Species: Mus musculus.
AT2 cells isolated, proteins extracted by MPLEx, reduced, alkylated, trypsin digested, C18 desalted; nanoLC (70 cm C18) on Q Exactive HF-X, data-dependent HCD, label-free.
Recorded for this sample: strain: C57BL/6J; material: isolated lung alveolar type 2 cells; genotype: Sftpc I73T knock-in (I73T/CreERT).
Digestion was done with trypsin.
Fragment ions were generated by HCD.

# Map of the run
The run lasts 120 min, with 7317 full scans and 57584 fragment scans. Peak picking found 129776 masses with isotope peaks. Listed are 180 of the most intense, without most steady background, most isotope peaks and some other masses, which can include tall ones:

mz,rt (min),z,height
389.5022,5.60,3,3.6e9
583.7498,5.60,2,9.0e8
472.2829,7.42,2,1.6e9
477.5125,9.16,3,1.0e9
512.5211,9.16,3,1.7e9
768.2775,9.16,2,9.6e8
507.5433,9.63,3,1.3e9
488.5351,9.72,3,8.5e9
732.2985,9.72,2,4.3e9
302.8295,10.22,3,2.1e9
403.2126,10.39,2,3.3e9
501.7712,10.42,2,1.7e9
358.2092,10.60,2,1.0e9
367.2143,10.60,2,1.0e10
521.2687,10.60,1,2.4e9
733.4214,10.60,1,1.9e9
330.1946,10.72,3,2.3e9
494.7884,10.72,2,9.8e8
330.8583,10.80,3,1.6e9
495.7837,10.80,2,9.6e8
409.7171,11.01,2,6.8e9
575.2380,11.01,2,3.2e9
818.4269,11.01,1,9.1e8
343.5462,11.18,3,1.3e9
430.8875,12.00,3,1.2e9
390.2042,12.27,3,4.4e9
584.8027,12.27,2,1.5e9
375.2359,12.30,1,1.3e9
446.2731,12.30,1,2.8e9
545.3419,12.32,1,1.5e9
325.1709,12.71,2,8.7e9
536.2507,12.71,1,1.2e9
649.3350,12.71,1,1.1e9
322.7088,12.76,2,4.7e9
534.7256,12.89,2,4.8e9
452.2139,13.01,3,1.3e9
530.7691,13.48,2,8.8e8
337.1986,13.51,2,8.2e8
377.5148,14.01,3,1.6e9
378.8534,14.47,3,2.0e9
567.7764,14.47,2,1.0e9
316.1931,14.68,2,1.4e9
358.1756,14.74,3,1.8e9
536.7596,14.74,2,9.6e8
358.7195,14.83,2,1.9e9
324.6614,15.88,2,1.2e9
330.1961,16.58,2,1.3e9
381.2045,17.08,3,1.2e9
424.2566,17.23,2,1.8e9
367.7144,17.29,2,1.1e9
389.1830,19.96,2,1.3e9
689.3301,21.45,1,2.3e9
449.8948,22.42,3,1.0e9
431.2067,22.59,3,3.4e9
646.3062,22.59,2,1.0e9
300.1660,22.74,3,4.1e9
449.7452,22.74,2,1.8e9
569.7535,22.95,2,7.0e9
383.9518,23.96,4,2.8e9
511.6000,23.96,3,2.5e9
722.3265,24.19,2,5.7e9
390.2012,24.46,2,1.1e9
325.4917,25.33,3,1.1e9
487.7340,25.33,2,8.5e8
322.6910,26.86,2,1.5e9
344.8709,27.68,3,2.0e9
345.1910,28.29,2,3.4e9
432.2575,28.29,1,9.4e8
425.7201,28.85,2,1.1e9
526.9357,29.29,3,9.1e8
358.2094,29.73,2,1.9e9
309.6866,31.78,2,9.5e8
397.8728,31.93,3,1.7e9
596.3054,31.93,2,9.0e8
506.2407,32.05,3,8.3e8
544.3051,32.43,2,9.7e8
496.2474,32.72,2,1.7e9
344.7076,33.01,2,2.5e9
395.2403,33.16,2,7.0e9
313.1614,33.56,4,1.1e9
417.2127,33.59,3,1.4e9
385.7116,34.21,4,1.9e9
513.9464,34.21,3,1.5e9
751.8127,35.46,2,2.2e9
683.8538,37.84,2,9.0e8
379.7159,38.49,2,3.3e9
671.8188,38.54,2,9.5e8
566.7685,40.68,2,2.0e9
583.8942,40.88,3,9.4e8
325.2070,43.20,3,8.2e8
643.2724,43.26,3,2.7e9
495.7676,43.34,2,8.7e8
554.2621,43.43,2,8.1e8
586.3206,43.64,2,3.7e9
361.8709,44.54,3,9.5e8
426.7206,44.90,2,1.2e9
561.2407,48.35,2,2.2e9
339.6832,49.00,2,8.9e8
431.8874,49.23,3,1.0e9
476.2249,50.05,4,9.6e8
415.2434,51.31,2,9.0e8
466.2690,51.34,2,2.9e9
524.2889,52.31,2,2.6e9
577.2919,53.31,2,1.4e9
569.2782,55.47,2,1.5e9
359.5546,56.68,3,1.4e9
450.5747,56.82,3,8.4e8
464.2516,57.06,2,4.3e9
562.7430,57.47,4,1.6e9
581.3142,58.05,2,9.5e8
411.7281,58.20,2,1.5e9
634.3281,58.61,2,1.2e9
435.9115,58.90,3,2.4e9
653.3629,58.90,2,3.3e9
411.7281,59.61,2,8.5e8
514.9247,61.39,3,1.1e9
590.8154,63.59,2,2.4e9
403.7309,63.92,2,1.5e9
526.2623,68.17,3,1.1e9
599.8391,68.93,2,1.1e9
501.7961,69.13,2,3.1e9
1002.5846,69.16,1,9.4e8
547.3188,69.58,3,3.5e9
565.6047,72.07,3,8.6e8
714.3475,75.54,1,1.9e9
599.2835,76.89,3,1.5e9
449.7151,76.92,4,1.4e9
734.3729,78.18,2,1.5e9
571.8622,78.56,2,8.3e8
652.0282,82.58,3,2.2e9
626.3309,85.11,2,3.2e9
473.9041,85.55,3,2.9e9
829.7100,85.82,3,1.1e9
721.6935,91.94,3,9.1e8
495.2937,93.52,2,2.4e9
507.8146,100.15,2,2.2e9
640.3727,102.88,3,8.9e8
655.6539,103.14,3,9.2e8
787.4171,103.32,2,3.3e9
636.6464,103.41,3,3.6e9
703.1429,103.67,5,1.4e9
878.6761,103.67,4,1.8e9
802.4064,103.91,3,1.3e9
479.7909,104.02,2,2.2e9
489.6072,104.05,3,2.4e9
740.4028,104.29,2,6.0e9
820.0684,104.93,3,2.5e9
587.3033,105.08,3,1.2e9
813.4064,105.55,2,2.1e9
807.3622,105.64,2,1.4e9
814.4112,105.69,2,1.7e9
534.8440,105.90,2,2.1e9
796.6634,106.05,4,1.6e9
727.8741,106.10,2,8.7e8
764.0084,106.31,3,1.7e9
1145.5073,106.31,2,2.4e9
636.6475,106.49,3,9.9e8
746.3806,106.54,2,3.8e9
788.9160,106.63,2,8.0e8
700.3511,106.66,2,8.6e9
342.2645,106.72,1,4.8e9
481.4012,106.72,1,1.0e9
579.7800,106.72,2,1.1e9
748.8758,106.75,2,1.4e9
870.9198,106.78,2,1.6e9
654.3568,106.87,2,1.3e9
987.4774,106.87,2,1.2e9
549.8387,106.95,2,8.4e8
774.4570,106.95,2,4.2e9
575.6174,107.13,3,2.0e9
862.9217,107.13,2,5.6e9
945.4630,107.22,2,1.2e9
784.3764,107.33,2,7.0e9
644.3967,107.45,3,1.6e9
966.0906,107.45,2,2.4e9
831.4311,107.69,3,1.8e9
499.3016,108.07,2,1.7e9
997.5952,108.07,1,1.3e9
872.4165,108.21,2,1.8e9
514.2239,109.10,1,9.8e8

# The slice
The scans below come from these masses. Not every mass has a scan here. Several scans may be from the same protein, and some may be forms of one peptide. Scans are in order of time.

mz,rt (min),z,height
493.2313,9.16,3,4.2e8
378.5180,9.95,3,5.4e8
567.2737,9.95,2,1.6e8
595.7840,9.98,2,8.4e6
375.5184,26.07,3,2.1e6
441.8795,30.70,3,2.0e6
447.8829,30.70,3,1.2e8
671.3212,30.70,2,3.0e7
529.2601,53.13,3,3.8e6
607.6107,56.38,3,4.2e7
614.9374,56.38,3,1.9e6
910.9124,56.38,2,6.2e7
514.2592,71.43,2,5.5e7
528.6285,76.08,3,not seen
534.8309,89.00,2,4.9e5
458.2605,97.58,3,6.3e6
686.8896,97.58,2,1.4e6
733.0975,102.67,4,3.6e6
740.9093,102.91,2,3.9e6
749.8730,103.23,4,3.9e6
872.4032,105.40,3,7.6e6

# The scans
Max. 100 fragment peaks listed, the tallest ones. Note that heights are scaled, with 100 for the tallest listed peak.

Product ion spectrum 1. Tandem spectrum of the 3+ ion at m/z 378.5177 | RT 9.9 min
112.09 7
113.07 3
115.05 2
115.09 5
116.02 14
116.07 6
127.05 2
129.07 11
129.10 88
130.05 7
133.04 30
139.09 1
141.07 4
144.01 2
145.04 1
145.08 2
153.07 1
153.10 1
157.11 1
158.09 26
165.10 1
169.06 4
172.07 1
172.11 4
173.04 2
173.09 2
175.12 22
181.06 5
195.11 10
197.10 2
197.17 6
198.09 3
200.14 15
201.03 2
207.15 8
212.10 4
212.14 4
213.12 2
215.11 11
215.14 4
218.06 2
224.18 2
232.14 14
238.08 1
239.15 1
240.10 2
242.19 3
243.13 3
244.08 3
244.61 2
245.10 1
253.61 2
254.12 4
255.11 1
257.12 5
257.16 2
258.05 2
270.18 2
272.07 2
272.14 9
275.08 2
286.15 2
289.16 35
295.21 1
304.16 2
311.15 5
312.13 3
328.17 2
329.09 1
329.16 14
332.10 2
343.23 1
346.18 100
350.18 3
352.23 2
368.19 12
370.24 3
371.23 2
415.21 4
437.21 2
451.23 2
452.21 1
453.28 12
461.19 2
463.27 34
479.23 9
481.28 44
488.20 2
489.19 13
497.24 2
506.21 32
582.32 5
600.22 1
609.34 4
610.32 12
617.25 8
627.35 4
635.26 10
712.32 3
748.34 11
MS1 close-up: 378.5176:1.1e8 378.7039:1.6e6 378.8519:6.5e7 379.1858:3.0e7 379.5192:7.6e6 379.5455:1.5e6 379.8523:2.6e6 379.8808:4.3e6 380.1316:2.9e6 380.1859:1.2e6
First choice: EGAKLEC(+57.02)GGGR
Certainty: near certain, 99%
Not ruled out: n/a
Source protein: Aldehyde dehydrogenase 1A1 (Aldh1a1, P24549) (or a close relative)
Ion assignments:
| m/z | ion |
|---|---|
| 346.18 | y4 |
| 481.28 | b5-H2O |
| 289.16 | y3 |
| 506.21 | y5 |
| 133.04 | immonium C(cam) |
| 158.09 | y1-NH3 |
| 175.12 | y1 |
| 200.14 | int. AK |
| 329.16 | y4-NH3 |
| 232.14 | y2 |
| 489.19 | y5-NH3 |
| 368.19 | b4-H2O |
| 610.32 | b6-H2O |
| 748.34 | y7 |
| 215.11 | y2-NH3 |
| 129.07 | int. GA |
| 635.26 | y6 |
| 272.14 | y3-NH3 |
| 617.25 | y6-H2O |
| 112.09 | immonium R-NH3 |
| 169.06 | b2-H2O |
| 215.14 | int. LE-CO |
| 243.13 | int. LE |
| 370.24 | int. GAKL |
| 242.19 | int. KL |
| 275.08 | int. C(+57.02)GG |
| 145.08 | y3(2+) |
| 240.10 | b3-H2O |
| 253.61 | y5(2+) |
| 371.23 | int. KLE |
| 218.06 | int. C(+57.02)G |
| 115.05 | int. GG |
| 332.10 | int. C(+57.02)GGG |
| 328.17 | y4-H2O |
| 257.16 | int. GAK |
| 157.11 | y1-H2O |
| 245.10 | y5-NH3(2+) |
| 172.07 | int. GGG |

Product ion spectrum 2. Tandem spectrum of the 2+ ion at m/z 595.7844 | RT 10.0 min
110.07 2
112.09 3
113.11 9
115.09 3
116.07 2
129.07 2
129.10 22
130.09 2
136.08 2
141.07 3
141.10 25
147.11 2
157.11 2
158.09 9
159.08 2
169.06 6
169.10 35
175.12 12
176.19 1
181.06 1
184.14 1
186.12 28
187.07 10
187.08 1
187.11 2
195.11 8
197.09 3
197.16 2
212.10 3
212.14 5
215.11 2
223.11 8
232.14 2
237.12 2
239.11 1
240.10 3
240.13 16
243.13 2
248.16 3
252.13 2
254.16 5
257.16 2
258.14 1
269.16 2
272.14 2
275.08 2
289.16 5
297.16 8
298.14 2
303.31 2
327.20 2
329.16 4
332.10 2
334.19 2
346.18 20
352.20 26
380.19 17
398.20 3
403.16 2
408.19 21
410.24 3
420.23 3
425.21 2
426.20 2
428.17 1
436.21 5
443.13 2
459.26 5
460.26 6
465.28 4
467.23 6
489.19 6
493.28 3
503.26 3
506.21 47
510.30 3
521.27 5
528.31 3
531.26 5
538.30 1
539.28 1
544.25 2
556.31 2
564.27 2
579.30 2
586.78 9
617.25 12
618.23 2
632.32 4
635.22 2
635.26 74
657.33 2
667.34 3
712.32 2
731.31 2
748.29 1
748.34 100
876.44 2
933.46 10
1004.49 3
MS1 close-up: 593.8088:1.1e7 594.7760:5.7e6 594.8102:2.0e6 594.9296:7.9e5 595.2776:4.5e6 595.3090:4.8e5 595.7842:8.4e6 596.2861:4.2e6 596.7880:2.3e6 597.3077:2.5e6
First choice: not identified

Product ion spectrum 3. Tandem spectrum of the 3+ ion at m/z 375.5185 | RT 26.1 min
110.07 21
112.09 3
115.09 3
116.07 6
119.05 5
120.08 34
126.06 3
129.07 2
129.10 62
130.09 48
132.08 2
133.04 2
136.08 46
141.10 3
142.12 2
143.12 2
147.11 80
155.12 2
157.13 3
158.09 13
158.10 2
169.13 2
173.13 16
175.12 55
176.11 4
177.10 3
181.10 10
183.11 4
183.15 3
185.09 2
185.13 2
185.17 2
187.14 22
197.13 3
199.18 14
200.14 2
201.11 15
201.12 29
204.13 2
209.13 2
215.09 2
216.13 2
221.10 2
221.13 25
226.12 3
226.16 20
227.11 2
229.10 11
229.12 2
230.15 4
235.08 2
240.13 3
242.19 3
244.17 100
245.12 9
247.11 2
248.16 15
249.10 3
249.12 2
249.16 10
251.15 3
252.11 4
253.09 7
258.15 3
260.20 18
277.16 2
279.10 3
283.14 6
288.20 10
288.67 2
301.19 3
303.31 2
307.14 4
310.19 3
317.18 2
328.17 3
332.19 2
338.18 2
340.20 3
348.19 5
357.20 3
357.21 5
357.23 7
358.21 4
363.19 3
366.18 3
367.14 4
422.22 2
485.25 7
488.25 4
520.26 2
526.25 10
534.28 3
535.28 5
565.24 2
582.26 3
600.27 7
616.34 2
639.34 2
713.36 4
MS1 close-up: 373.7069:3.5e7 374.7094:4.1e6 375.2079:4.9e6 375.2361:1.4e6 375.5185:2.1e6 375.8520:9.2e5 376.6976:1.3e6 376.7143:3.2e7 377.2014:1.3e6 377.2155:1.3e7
First choice: TFYIDHNSK
Certainty: very likely, 85%
Not ruled out: something else (long shot, 15%)
Source protein: E3 ubiquitin-protein ligase NEDD4-like (Nedd4l, Q8CFI0)
Ion assignments:
| m/z | ion |
|---|---|
| 147.11 | y1 |
| 129.10 | y1-H2O |
| 130.09 | y1-NH3 |
| 136.08 | immonium Y |
| 120.08 | immonium F |
| 221.13 | a2 |
| 110.07 | immonium H |
| 600.27 | y5 |
| 485.25 | y4 |
| 348.19 | y3 |
| 713.36 | y6 |
| 367.14 | int. DHN |
| 582.26 | y5-H2O |
| 366.18 | int. IDH |
| 216.13 | y2-H2O |
| 249.12 | b2 |

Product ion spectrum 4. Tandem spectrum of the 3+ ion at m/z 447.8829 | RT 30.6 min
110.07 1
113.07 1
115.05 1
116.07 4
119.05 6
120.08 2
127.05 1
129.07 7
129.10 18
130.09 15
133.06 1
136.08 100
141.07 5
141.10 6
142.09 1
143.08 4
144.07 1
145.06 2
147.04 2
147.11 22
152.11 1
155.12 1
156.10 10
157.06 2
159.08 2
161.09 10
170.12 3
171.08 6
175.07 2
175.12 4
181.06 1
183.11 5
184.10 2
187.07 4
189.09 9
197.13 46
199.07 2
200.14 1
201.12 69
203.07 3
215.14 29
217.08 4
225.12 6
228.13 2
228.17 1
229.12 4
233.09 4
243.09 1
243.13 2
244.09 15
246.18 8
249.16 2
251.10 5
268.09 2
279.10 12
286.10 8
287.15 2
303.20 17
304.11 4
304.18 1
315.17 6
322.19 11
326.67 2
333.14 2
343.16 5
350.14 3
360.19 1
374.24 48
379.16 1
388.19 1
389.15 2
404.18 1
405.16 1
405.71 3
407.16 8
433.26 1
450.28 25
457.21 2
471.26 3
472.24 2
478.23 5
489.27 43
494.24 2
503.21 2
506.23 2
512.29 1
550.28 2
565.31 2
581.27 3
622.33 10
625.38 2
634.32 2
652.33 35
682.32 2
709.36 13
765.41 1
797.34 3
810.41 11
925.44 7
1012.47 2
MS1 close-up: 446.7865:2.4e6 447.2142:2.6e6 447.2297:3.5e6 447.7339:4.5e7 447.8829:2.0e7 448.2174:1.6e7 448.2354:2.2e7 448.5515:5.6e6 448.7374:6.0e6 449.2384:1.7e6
First choice: DITSDTSGDFRK
Certainty: near certain, 99%
Not ruled out: n/a
Source protein: Annexin A1 (Anxa1, P10107)
Ion assignments:
| m/z | ion |
|---|---|
| 201.12 | a2 |
| 450.28 | y3 |
| 147.11 | y1 |
| 129.10 | y1-H2O |
| 130.09 | y1-NH3 |
| 709.36 | y6 |
| 810.41 | y7 |
| 622.33 | y5 |
| 286.10 | int. TSD-H2O |
| 407.16 | int. SGDF |
| 925.44 | y8 |
| 304.11 | int. TSD |
| 229.12 | b2 |
| 405.71 | y7(2+) |
| 565.31 | y4 |
| 120.08 | immonium F |
| 1012.47 | y9 |
| 433.26 | y3-NH3 |
| 405.16 | int. TSDT |

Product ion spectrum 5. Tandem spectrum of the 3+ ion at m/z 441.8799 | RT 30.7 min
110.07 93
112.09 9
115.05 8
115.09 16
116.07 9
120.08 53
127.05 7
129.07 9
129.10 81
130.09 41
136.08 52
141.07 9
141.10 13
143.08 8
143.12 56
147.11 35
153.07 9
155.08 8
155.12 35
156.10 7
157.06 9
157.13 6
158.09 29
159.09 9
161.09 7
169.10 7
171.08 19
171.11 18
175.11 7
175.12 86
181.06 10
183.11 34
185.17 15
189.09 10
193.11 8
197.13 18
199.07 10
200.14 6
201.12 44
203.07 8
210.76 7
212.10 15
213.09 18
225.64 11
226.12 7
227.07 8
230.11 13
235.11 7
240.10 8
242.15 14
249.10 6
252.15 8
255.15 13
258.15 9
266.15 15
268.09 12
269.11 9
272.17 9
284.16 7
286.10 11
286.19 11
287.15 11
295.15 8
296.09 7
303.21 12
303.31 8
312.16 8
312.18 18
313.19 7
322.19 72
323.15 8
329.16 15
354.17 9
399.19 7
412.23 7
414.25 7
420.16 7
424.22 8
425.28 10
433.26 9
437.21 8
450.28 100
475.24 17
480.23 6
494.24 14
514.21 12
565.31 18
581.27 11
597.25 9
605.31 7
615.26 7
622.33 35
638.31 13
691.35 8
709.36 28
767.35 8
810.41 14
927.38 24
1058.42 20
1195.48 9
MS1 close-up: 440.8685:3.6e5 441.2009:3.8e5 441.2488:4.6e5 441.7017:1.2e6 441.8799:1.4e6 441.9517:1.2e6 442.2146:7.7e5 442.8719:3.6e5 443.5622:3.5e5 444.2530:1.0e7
First choice: DITSD(-18.01)TSGDFRK
Certainty: long shot, 35%
Not ruled out: DIT(-18.01)SDTSGDFRK (long shot, 20%); DITS(-18.01)DTSGDFRK (long shot, 15%); D(-18.01)ITSDTSGDFRK (long shot, 15%); something else (long shot, 15%)
Source protein: Annexin A1 (Anxa1, P10107)
Ion assignments (top candidate):
| m/z | ion |
|---|---|
| 450.28 | y3 |
| 129.10 | y1-H2O |
| 120.08 | immonium F |
| 201.12 | a2 |
| 130.09 | y1-NH3 |
| 622.33 | y5 |
| 147.11 | y1 |
| 709.36 | y6 |
| 565.31 | y4 |
| 810.41 | y7 |
| 268.09 | int. TSD(-18.01)-H2O |
| 303.21 | y2 |
| 514.21 | b5 |
| 286.19 | y2-NH3 |
| 286.10 | int. TSD(-18.01) |
| 225.64 | y3(2+) |
| 597.25 | b6-H2O |
| 433.26 | y3-NH3 |
| 112.09 | immonium R-NH3 |
| 312.16 | b3-H2O |
| 691.35 | y6-H2O |
| 615.26 | b6 |
| 605.31 | y5-NH3 |
| 399.19 | b4-H2O |

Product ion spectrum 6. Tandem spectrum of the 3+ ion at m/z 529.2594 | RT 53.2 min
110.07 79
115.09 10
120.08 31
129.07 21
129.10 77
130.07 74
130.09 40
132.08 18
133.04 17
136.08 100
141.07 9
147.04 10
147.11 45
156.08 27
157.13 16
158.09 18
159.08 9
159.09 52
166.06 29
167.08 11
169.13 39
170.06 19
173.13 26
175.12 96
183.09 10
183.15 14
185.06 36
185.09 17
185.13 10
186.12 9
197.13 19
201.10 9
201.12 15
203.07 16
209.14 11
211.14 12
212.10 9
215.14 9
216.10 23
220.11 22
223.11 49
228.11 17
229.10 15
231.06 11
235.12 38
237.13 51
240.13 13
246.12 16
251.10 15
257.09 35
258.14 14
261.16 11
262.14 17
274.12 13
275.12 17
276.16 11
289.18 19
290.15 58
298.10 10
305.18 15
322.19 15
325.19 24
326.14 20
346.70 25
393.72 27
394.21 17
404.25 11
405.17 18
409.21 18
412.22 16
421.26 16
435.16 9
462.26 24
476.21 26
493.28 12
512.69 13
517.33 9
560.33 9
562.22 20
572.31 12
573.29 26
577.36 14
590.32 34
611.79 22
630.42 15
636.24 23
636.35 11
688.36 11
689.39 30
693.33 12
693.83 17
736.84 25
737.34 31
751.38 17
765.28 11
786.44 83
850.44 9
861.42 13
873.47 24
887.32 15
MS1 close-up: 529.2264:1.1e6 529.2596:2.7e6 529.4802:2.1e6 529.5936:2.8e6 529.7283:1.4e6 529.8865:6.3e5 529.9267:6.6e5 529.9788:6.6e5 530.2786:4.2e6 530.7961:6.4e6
First choice: ISYSQEADDRVFR
Certainty: near certain, 99%
Not ruled out: n/a
Source protein: Alkyldihydroxyacetonephosphate synthase, peroxisomal (Agps, Q8C0I1)
Ion assignments:
| m/z | ion |
|---|---|
| 136.08 | immonium Y |
| 175.12 | y1 |
| 120.08 | immonium F |
| 737.34 | y12(2+) M+1 |
| 173.13 | a2 |
| 346.70 | y5(2+) |
| 736.84 | y12(2+) |
| 611.79 | y10(2+) |
| 289.18 | y4(2+) |
| 158.09 | y1-NH3 |
| 693.83 | y11(2+) M+1 |
| 421.26 | y3 |
| 201.12 | b2 |
| 322.19 | y2 |
| 577.36 | y4 |
| 861.42 | y7-NH3 |
| 693.33 | y11(2+) |
| 560.33 | y4-NH3 |

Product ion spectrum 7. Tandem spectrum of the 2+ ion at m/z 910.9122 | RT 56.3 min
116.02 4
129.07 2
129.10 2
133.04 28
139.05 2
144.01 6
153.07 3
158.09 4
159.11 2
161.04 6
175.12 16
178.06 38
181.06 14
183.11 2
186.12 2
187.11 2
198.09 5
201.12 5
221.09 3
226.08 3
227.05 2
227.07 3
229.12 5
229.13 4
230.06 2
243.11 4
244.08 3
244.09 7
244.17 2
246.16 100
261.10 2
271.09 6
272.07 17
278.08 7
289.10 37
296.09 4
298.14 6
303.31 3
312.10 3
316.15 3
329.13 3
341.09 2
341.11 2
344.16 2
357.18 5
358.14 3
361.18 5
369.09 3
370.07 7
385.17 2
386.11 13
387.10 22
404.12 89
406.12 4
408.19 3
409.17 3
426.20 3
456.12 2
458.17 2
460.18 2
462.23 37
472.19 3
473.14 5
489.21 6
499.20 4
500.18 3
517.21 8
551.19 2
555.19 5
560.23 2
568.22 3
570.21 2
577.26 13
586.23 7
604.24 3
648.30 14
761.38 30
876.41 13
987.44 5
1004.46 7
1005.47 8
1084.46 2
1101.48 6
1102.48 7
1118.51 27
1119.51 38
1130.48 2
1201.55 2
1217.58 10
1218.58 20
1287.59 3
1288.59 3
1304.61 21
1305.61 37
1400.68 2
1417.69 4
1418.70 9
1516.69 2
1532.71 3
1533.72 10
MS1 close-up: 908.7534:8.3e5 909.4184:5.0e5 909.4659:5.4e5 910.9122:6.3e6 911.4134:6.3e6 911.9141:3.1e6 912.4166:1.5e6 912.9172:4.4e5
First choice: C(+57.02)QDLSVNQDLADTDAR
Certainty: near certain, 99%
Not ruled out: n/a
Source protein: Annexin A1 (Anxa1, P10107)
Ion assignments:
| m/z | ion |
|---|---|
| 246.16 | y2 |
| 404.12 | b3 |
| 289.10 | b2 |
| 462.23 | y4 |
| 761.38 | y7 |
| 133.04 | a1 |
| 1118.51 | y10 |
| 387.10 | b3-NH3 |
| 1304.61 | y12 |
| 272.07 | b2-NH3 |
| 175.12 | y1 |
| 648.30 | y6 |
| 876.41 | y8 |
| 577.26 | y5 |
| 386.11 | b3-H2O |
| 1217.58 | y11 |
| 517.21 | b4 |
| 1005.47 | y9 M+1 |
| 586.23 | b5-H2O |
| 1102.48 | y10-NH3 M+1 |
| 1004.46 | y9 |
| 244.09 | int. QD |
| 1101.48 | y10-NH3 |
| 489.21 | a4 |
| 271.09 | b2-H2O |
| 298.14 | int. DLS-H2O |
| 987.44 | y9-NH3 |
| 361.18 | y3 |
| 201.12 | int. LS |
| 229.12 | int. DL |
| 357.18 | int. QDL |
| 229.13 | y2-NH3 |
| 499.20 | b4-H2O |
| 243.11 | int. NQ |
| 158.09 | y1-NH3 |
| 1417.69 | y13 |
| 1288.59 | y12-NH3 M+1 |
| 316.15 | int. DLS |
| 1287.59 | y12-NH3 |
| 604.24 | b5 |
| 500.18 | b4-NH3 |
| 358.14 | int. NQD |
| 1532.71 | y14 |
| 560.23 | y5-NH3 |
| 344.16 | y3-NH3 |
| 159.11 | int. SV-CO |
| 187.11 | int. SV |
| 183.11 | int. LS-H2O |
| 261.10 | a2 |

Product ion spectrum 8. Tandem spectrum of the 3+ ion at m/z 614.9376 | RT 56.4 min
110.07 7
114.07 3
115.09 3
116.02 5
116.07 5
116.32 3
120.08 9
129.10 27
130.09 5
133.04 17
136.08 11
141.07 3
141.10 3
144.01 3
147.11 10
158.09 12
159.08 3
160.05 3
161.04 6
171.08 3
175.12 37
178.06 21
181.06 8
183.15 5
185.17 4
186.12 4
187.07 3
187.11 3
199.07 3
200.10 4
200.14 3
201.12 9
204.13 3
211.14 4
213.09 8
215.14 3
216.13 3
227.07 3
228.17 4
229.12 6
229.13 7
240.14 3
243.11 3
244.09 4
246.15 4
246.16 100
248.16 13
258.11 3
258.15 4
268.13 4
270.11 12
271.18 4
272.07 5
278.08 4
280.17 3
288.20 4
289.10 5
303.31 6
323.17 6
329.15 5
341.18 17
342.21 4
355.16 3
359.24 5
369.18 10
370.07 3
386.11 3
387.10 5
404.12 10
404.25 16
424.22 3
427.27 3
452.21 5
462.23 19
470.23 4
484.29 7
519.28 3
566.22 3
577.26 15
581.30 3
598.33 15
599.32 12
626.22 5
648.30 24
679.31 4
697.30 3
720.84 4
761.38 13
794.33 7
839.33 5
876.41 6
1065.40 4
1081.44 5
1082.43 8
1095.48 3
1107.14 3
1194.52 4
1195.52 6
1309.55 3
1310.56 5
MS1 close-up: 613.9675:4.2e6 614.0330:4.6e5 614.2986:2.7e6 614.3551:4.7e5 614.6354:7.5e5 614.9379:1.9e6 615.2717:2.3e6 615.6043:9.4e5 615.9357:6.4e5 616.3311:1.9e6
Relative to scan 7, the neutral mass is about 21.98 Da heavier. The peaks in common include scan 7's b2, y1, y2, y4, y5, y6, y7 and y8. Shifted by that mass: that scan's b5 to 626.22.
First choice: C(+57.02)QDLSVNQDLADTDAR, carrying a sodium ion in place of a proton (+21.982 Da) at an undetermined site
Certainty: very likely, 90%
Not ruled out: n/a
Source protein: Annexin A1 (Anxa1, P10107)
Ion assignments:
| m/z | ion |
|---|---|
| 246.16 | y2 |
| 175.12 | y1 |
| 648.30 | y6 |
| 462.23 | y4 |
| 133.04 | a1 |
| 577.26 | y5 |
| 761.38 | y7 |
| 158.09 | y1-NH3 |
| 1082.43 | b9 |
| 229.13 | y2-NH3 |
| 876.41 | y8 |
| 289.10 | b2 |
| 626.22 | b5 |
| 272.07 | b2-NH3 |
| 839.33 | b7 |
| 1065.40 | b9-NH3 |

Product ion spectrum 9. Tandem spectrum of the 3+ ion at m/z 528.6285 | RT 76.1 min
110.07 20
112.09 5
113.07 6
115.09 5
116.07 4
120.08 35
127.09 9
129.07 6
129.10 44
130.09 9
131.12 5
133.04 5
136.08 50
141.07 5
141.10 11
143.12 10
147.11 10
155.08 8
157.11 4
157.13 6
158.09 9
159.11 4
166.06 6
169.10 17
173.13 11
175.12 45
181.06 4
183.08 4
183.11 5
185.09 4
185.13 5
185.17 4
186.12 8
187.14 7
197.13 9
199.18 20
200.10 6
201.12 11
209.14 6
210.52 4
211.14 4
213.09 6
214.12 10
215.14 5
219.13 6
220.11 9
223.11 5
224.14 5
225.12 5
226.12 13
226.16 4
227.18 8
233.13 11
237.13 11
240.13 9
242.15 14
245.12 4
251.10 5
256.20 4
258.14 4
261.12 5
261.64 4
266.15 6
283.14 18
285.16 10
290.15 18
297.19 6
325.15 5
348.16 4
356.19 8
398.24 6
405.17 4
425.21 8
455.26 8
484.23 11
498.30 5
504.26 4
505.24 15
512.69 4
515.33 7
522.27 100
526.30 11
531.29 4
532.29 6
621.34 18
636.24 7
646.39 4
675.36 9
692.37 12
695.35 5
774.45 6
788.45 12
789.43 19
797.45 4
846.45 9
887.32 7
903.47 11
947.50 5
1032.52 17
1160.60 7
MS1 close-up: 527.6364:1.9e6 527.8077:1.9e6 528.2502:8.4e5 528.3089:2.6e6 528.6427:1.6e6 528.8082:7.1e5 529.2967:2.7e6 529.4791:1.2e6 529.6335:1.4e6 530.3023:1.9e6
First choice: LQNPAITGPAVPYSR
Certainty: very likely, 90%
Not ruled out: n/a
Source protein: E3 ubiquitin-protein ligase NEDD4-like (Nedd4l, Q8CFI0)
Ion assignments:
| m/z | ion |
|---|---|
| 522.27 | y4 |
| 136.08 | immonium Y |
| 175.12 | y1 |
| 789.43 | y7 |
| 621.34 | y5 |
| 505.24 | y4-NH3 |
| 242.15 | b2 |
| 226.12 | int. GPA |
| 692.37 | y6 |
| 158.09 | y1-NH3 |
| 846.45 | y8 |
| 425.21 | y3 |
| 356.19 | b3 |
| 112.09 | immonium R-NH3 |
| 224.14 | b2-H2O |
| 225.12 | b2-NH3 |
| 947.50 | y9 |
| 348.16 | int. PYS |
| 245.12 | y2-NH3 |
| 504.26 | y4-H2O |
| 261.64 | y4(2+) |
| 157.11 | y1-H2O |

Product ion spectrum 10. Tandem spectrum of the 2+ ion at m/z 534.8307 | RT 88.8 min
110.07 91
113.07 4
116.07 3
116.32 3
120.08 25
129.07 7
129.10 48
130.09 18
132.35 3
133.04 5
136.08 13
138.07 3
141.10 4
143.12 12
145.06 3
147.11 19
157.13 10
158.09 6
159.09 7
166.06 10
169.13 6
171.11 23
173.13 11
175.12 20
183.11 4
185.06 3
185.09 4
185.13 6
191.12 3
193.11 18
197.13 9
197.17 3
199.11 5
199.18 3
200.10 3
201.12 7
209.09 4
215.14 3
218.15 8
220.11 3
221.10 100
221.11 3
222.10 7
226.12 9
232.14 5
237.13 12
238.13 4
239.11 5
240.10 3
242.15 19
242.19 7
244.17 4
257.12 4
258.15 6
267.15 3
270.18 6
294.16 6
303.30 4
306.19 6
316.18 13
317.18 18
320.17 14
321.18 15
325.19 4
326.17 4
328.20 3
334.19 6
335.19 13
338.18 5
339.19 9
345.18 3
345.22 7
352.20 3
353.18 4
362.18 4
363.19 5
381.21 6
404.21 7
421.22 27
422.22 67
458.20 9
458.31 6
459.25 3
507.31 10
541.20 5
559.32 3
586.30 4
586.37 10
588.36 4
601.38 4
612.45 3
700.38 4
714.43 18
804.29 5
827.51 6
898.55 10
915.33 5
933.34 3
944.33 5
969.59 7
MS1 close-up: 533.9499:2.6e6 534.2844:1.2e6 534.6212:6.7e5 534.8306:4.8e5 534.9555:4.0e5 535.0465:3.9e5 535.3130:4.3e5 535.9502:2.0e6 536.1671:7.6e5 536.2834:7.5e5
First choice: VAAIQQILGR
Certainty: very likely, 90%
Not ruled out: n/a
Source protein: Superkiller complex protein 3 (Skic3, F8VPK0)
Ion assignments:
| m/z | ion |
|---|---|
| 171.11 | b2 |
| 175.12 | y1 |
| 242.15 | b3 |
| 714.43 | y6 |
| 143.12 | a2 |
| 898.55 | y8 |
| 586.37 | y5 |
| 345.22 | y3 |
| 969.59 | y9 |
| 827.51 | y7 |
| 458.31 | y4 |
| 158.09 | y1-NH3 |
| 232.14 | y2 |
| 328.20 | y3-NH3 |

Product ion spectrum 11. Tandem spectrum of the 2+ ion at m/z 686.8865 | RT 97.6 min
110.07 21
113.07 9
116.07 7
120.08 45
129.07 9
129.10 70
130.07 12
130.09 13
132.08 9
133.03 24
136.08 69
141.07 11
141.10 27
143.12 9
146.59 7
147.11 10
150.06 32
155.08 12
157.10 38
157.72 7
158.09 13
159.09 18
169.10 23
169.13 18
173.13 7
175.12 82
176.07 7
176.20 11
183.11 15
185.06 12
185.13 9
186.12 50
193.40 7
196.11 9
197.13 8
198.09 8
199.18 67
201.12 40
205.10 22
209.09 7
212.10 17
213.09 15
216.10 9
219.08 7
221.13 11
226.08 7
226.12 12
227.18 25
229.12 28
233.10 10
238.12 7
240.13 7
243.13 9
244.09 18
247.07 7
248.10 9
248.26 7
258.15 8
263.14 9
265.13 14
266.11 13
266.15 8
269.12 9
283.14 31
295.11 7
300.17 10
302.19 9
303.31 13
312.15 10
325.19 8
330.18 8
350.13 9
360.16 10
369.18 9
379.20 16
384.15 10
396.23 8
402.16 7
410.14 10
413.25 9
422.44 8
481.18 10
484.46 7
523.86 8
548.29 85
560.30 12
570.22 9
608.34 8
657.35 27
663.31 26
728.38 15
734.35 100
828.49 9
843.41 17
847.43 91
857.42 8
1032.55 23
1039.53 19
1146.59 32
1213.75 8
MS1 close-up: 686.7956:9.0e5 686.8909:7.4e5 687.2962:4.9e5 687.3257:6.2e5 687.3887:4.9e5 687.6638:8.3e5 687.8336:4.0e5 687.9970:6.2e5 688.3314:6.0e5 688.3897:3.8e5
First choice: LLNK(+57.02)LADLMER
Certainty: very likely, 90%
Not ruled out: n/a
Source protein: Aldehyde dehydrogenase 1A1 (Aldh1a1, P24549) (or a close relative)
Ion assignments:
| m/z | ion |
|---|---|
| 734.35 | y6 |
| 847.43 | y7 |
| 548.29 | y4 |
| 175.12 | y1 |
| 199.18 | a2 |
| 1146.59 | y9 |
| 663.31 | y5 |
| 227.18 | b2 |
| 1032.55 | y8 |
| 158.09 | y1-NH3 |
| 360.16 | int. DLM |
| 413.25 | int. LNK(+57.02) |

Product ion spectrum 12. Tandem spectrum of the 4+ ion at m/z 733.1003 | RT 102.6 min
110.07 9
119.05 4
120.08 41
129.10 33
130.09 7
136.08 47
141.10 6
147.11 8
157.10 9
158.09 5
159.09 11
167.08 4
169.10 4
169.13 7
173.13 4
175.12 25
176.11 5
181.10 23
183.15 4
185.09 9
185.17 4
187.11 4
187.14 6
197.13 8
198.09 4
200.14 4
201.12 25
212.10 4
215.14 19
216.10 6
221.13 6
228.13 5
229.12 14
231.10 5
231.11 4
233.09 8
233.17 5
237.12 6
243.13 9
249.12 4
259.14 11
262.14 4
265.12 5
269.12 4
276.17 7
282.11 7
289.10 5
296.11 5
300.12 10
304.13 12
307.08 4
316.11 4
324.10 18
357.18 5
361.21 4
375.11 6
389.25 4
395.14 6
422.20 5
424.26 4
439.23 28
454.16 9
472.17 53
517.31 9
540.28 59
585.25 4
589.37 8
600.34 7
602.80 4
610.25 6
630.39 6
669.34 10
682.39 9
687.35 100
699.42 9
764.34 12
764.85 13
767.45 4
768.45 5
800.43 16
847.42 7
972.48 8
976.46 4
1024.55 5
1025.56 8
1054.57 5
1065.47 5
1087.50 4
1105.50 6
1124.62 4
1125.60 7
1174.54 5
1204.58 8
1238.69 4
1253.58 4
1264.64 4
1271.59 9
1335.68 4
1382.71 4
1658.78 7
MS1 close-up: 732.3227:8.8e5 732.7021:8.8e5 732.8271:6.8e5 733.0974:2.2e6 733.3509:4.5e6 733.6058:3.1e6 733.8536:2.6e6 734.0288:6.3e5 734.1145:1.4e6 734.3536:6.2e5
First choice: YC(+57.02)AGWADK(+57.02)IHGQTIPSDGDIFTYTR
Certainty: toss-up, 55%
Not ruled out: YC(+57.02)AGWADKIH(+57.02)GQTIPSDGDIFTYTR (long shot, 15%); something else (long shot, 30%)
Source protein: Aldehyde dehydrogenase 1A1 (Aldh1a1, P24549), if the peptide is right
Ion assignments (top candidate):
| m/z | ion |
|---|---|
| 687.35 | y5 |
| 540.28 | y4 |
| 472.17 | int. PSDGD |
| 136.08 | immonium Y |
| 120.08 | immonium F |
| 439.23 | y3 |
| 201.12 | int. DI-CO |
| 175.12 | y1 |
| 215.14 | int. TI |
| 324.10 | b2 |
| 800.43 | y6 |
| 229.12 | int. DI |
| 764.85 | b13-H2O(2+) M+1 |
| 764.34 | b13-H2O(2+) |
| 159.09 | immonium W |
| 259.14 | y2-NH3 |
| 300.12 | int. PSD |
| 669.34 | y5-H2O |
| 157.10 | int. PS-CO |
| 110.07 | immonium H |
| 185.09 | int. PS |
| 1271.59 | y11 |
| 197.13 | int. TI-H2O |
| 972.48 | y8 |
| 276.17 | y2 |
| 1658.78 | b14 |
| 282.11 | int. PSD-H2O |
| 375.11 | int. SDGD |
| 237.12 | int. TY-CO |
| 395.14 | b3 |
| 221.13 | int. FT-CO |
| 187.14 | int. TI-CO |
| 158.09 | y1-NH3 |
| 422.20 | y3-NH3 |
| 1065.47 | b19(2+) |
| 296.11 | a2 |
| 265.12 | int. TY |
| 289.10 | int. C(+57.02)AG |
| 1174.54 | y10 |
| 167.08 | int. PS-H2O |
| 249.12 | int. FT |
| 231.11 | int. FT-H2O |
| 585.25 | int. PSDGDI |
| 1087.50 | y9 |
| 1253.58 | y11-H2O |

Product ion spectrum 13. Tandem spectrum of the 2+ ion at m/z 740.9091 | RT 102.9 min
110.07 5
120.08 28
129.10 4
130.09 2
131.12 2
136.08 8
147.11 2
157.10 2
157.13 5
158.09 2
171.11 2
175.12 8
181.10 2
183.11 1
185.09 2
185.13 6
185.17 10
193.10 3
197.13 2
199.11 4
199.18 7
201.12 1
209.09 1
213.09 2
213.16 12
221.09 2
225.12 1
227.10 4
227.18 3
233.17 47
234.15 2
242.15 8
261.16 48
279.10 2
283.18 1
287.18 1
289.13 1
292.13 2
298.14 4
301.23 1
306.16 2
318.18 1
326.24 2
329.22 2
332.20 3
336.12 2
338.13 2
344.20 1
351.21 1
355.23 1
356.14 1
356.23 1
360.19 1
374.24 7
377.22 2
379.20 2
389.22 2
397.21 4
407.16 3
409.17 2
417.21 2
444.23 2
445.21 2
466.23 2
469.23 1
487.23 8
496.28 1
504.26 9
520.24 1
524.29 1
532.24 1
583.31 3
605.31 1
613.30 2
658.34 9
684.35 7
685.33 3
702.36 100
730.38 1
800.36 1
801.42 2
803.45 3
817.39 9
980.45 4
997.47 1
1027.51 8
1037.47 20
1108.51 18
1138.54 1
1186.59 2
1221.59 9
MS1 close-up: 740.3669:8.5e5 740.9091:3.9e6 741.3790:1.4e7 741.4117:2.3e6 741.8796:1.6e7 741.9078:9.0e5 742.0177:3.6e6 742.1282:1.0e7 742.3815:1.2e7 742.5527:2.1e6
First choice: VLIQPEAFSVYSK
Certainty: near certain, 99%
Not ruled out: n/a
Source protein: Protein PML (Pml, Q60953)
Ion assignments:
| m/z | ion |
|---|---|
| 120.08 | immonium F |
| 213.16 | b2 |
| 185.17 | a2 |
| 136.08 | immonium Y |
| 1027.51 | y9 |
| 129.10 | y1-H2O |
| 397.21 | y3 |
| 583.31 | y5 |
| 147.11 | y1 |
| 234.15 | y2 |
| 801.42 | y7 |
| 379.20 | y3-H2O |
| 326.24 | b3 |
| 130.09 | y1-NH3 |
| 730.38 | y6 |
| 1138.54 | y10-NH3 |
| 496.28 | y4 |

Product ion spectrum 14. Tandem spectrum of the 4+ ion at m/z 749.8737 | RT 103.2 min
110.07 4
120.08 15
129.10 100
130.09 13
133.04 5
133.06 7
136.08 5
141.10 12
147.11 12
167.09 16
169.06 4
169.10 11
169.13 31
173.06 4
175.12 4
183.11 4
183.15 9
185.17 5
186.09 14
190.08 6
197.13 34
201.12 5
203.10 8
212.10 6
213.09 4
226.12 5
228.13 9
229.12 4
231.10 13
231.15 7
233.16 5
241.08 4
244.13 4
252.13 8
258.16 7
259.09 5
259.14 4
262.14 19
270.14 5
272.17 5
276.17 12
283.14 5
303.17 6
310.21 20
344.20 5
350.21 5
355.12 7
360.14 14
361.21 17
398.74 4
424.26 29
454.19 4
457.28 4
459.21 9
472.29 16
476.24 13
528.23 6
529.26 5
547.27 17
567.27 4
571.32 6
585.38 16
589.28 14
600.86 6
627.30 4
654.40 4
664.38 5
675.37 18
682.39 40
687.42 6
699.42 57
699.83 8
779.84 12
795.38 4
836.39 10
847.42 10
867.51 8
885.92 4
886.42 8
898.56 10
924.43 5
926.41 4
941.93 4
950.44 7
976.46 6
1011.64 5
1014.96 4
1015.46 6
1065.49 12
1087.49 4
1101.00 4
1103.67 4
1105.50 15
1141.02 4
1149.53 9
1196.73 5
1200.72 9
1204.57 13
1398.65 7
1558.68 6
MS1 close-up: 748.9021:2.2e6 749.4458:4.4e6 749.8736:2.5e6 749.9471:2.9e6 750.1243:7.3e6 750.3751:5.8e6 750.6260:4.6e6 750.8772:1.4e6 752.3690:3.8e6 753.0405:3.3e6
First choice: KFPVLNPATEEVIC(+57.02)H(+57.02)VEEGDKADVDK
Certainty: very likely, 90%
Not ruled out: n/a
Source protein: Aldehyde dehydrogenase 1A1 (Aldh1a1, P24549) (or a close relative)
Ion assignments:
| m/z | ion |
|---|---|
| 129.10 | y1-H2O |
| 699.42 | b6 |
| 682.39 | b6-NH3 |
| 197.13 | int. PV |
| 169.13 | int. PV-CO |
| 424.26 | int. PVLN |
| 310.21 | int. PVL |
| 262.14 | y2 |
| 675.37 | y6 |
| 547.27 | y5 |
| 361.21 | y3 |
| 472.29 | b4 |
| 585.38 | b5 |
| 1105.50 | y10 |
| 120.08 | immonium F |
| 360.14 | int. TEE |
| 231.10 | int. TE |
| 1204.57 | y11 |
| 130.09 | y1-NH3 |
| 476.24 | y4 |
| 276.17 | b2 |
| 779.84 | y13(2+) |
| 1065.49 | y18(2+) |
| 147.11 | y1 |
| 141.10 | int. PA-CO |
| 169.10 | int. PA |
| 836.39 | y14(2+) |
| 847.42 | y8 |
| 1149.53 | y20(2+) |
| 228.13 | b4-NH3(2+) |
| 459.21 | y4-NH3 |
| 886.42 | y15(2+) M+1 |
| 867.51 | b8 |
| 203.10 | int. TE-CO |
| 252.13 | int. PAT-H2O |
| 699.83 | y12(2+) |
| 355.12 | int. C(+57.02)H(+57.02) |
| 950.44 | y16(2+) |
| 258.16 | b2-H2O |
| 1398.65 | y12 |
| 1015.46 | y17(2+) M+1 |
| 212.10 | int. NP |
| 528.23 | int. PATEE |
| 976.46 | y9 |
| 1558.68 | y13 |
| 270.14 | int. PAT |
| 201.12 | int. EV-CO |
| 133.04 | immonium C(cam) |
| 344.20 | int. FPV |
| 529.26 | y5-H2O |
| 259.09 | int. EE |
| 283.14 | int. NPA |
| 350.21 | b6(2+) |
| 110.07 | immonium H |
| 567.27 | int. VIC(+57.02)H(+57.02) |
| 1087.49 | y10-H2O |
| 627.30 | int. PATEEV |
| 241.08 | int. EE-H2O |
| 173.06 | int. GD |
| 213.09 | int. TE-H2O |
| 1141.02 | y20-NH3(2+) |
| 244.13 | y2-H2O |
| 885.92 | y15(2+) |
| 398.74 | b7(2+) |
| 454.19 | int. C(+57.02)H(+57.02)V |
| 1101.00 | y19(2+) |
| 259.14 | b2-NH3 |
| 457.28 | int. FPVL |
| 229.12 | int. EV |
| 1014.96 | y17(2+) |
| 941.93 | y16-NH3(2+) |

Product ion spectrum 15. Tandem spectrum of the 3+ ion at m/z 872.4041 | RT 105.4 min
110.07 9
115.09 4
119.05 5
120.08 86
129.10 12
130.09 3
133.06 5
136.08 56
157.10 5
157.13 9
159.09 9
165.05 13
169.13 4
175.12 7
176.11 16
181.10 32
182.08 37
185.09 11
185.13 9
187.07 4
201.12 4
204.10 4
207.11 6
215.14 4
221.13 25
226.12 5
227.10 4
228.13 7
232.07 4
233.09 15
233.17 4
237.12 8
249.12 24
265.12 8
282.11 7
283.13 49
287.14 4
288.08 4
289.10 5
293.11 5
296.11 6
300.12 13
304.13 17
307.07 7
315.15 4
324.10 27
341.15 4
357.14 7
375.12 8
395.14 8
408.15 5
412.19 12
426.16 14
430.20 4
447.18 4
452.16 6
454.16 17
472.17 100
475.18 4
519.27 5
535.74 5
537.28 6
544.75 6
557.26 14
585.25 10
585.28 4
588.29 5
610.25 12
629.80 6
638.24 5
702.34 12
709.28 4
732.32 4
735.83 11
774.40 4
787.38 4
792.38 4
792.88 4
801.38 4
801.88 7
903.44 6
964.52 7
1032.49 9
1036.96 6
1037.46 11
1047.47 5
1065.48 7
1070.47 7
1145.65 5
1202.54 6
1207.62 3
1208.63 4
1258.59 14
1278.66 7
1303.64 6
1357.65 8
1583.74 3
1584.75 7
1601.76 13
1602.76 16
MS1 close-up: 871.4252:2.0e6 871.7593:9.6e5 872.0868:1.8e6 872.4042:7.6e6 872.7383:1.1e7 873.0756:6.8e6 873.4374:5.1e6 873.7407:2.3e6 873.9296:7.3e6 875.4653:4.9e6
First choice: YC(+57.02)AGWADKIHGQTIPSDGDIFTY
Certainty: near certain, 99%
Not ruled out: n/a
Source protein: Aldehyde dehydrogenase 1A1 (Aldh1a1, P24549)
Ion assignments:
| m/z | ion |
|---|---|
| 472.17 | int. PSDGD |
| 120.08 | immonium F |
| 136.08 | immonium Y |
| 283.13 | y2 |
| 182.08 | y1 |
| 324.10 | b2 |
| 1602.76 | b14 M+1 |
| 300.12 | int. PSD |
| 1601.76 | b14 |
| 412.19 | y3-H2O |
| 610.25 | a5 |
| 1037.46 | b19(2+) M+1 |
| 735.83 | b13-H2O(2+) |
| 110.07 | immonium H |
| 159.09 | immonium W |
| 395.14 | b3 |
| 265.12 | y2-H2O |
| 375.12 | int. SDGD |
| 1065.48 | b9 |
| 357.14 | int. PSDG |
| 801.88 | b14(2+) M+1 |
| 282.11 | int. PSD-H2O |
| 1584.75 | b14-H2O M+1 |
| 452.16 | b4 |
| 1036.96 | b19(2+) |
| 296.11 | a2 |
| 1202.54 | b10 |
| 638.24 | b5 |
| 289.10 | int. C(+57.02)AG |
| 1047.47 | b9-H2O |
| 792.88 | b14-H2O(2+) M+1 |
| 801.38 | b14(2+) |
| 430.20 | y3 |
| 709.28 | b6 |
| 315.15 | int. AGW |
| 475.18 | int. C(+57.02)AGW |
| 792.38 | b14-H2O(2+) |
| 287.14 | int. GQT |
| 288.08 | int. DGD |
| 1583.74 | b14-H2O |

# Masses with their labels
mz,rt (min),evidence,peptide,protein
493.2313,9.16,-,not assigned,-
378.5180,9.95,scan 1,EGAKLEC(+57.02)GGGR,Aldh1a1 (or a close relative)
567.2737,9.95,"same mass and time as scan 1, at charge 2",EGAKLEC(+57.02)GGGR,Aldh1a1 (or a close relative)
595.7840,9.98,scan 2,not assigned,-
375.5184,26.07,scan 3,TFYIDHNSK,Nedd4l
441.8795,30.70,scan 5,DITSD(-18.01)TSGDFRK (site uncertain),Anxa1
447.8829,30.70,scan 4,DITSDTSGDFRK,Anxa1
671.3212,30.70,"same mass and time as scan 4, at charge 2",DITSDTSGDFRK,Anxa1
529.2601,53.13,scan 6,ISYSQEADDRVFR,Agps
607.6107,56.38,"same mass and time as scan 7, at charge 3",C(+57.02)QDLSVNQDLADTDAR,Anxa1
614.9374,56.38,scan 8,C(+57.02)QDLSVNQDLADTDAR with a sodium ion in place of a proton (+21.982 Da); the site is not settled,Anxa1
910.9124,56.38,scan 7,C(+57.02)QDLSVNQDLADTDAR,Anxa1
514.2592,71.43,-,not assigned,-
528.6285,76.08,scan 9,LQNPAITGPAVPYSR,Nedd4l
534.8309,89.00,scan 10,VAAIQQILGR,Skic3
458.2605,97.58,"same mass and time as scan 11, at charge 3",LLNK(+57.02)LADLMER,Aldh1a1 (or a close relative)
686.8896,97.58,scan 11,LLNK(+57.02)LADLMER,Aldh1a1 (or a close relative)
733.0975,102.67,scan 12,YC(+57.02)AGWADK(+57.02)IHGQTIPSDGDIFTYTR (uncertain),"Aldh1a1, if the peptide is right"
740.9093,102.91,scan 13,VLIQPEAFSVYSK,Pml
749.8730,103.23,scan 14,KFPVLNPATEEVIC(+57.02)H(+57.02)VEEGDKADVDK,Aldh1a1 (or a close relative)
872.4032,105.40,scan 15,YC(+57.02)AGWADKIHGQTIPSDGDIFTY,Aldh1a1

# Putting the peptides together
- Scans 1, 11, 14 and 15: 4 peptides of Aldehyde dehydrogenase 1A1 (Aldh1a1, P24549). These scans cover residues 37-62, 88-98, 132-154 and 364-374 of its 501 residues. 3 of the peptides could also come from a close relative. Scan 12 may belong here too.
- Scans 3 and 9: 2 peptides of E3 ubiquitin-protein ligase NEDD4-like (Nedd4l, Q8CFI0). These scans cover residues 593-601 and 610-624 of its 1004 residues.
- Scans 4, 5, 7 and 8: 2 peptides of Annexin A1 (Anxa1, P10107). These scans cover residues 167-178 and 189-204 of its 346 residues.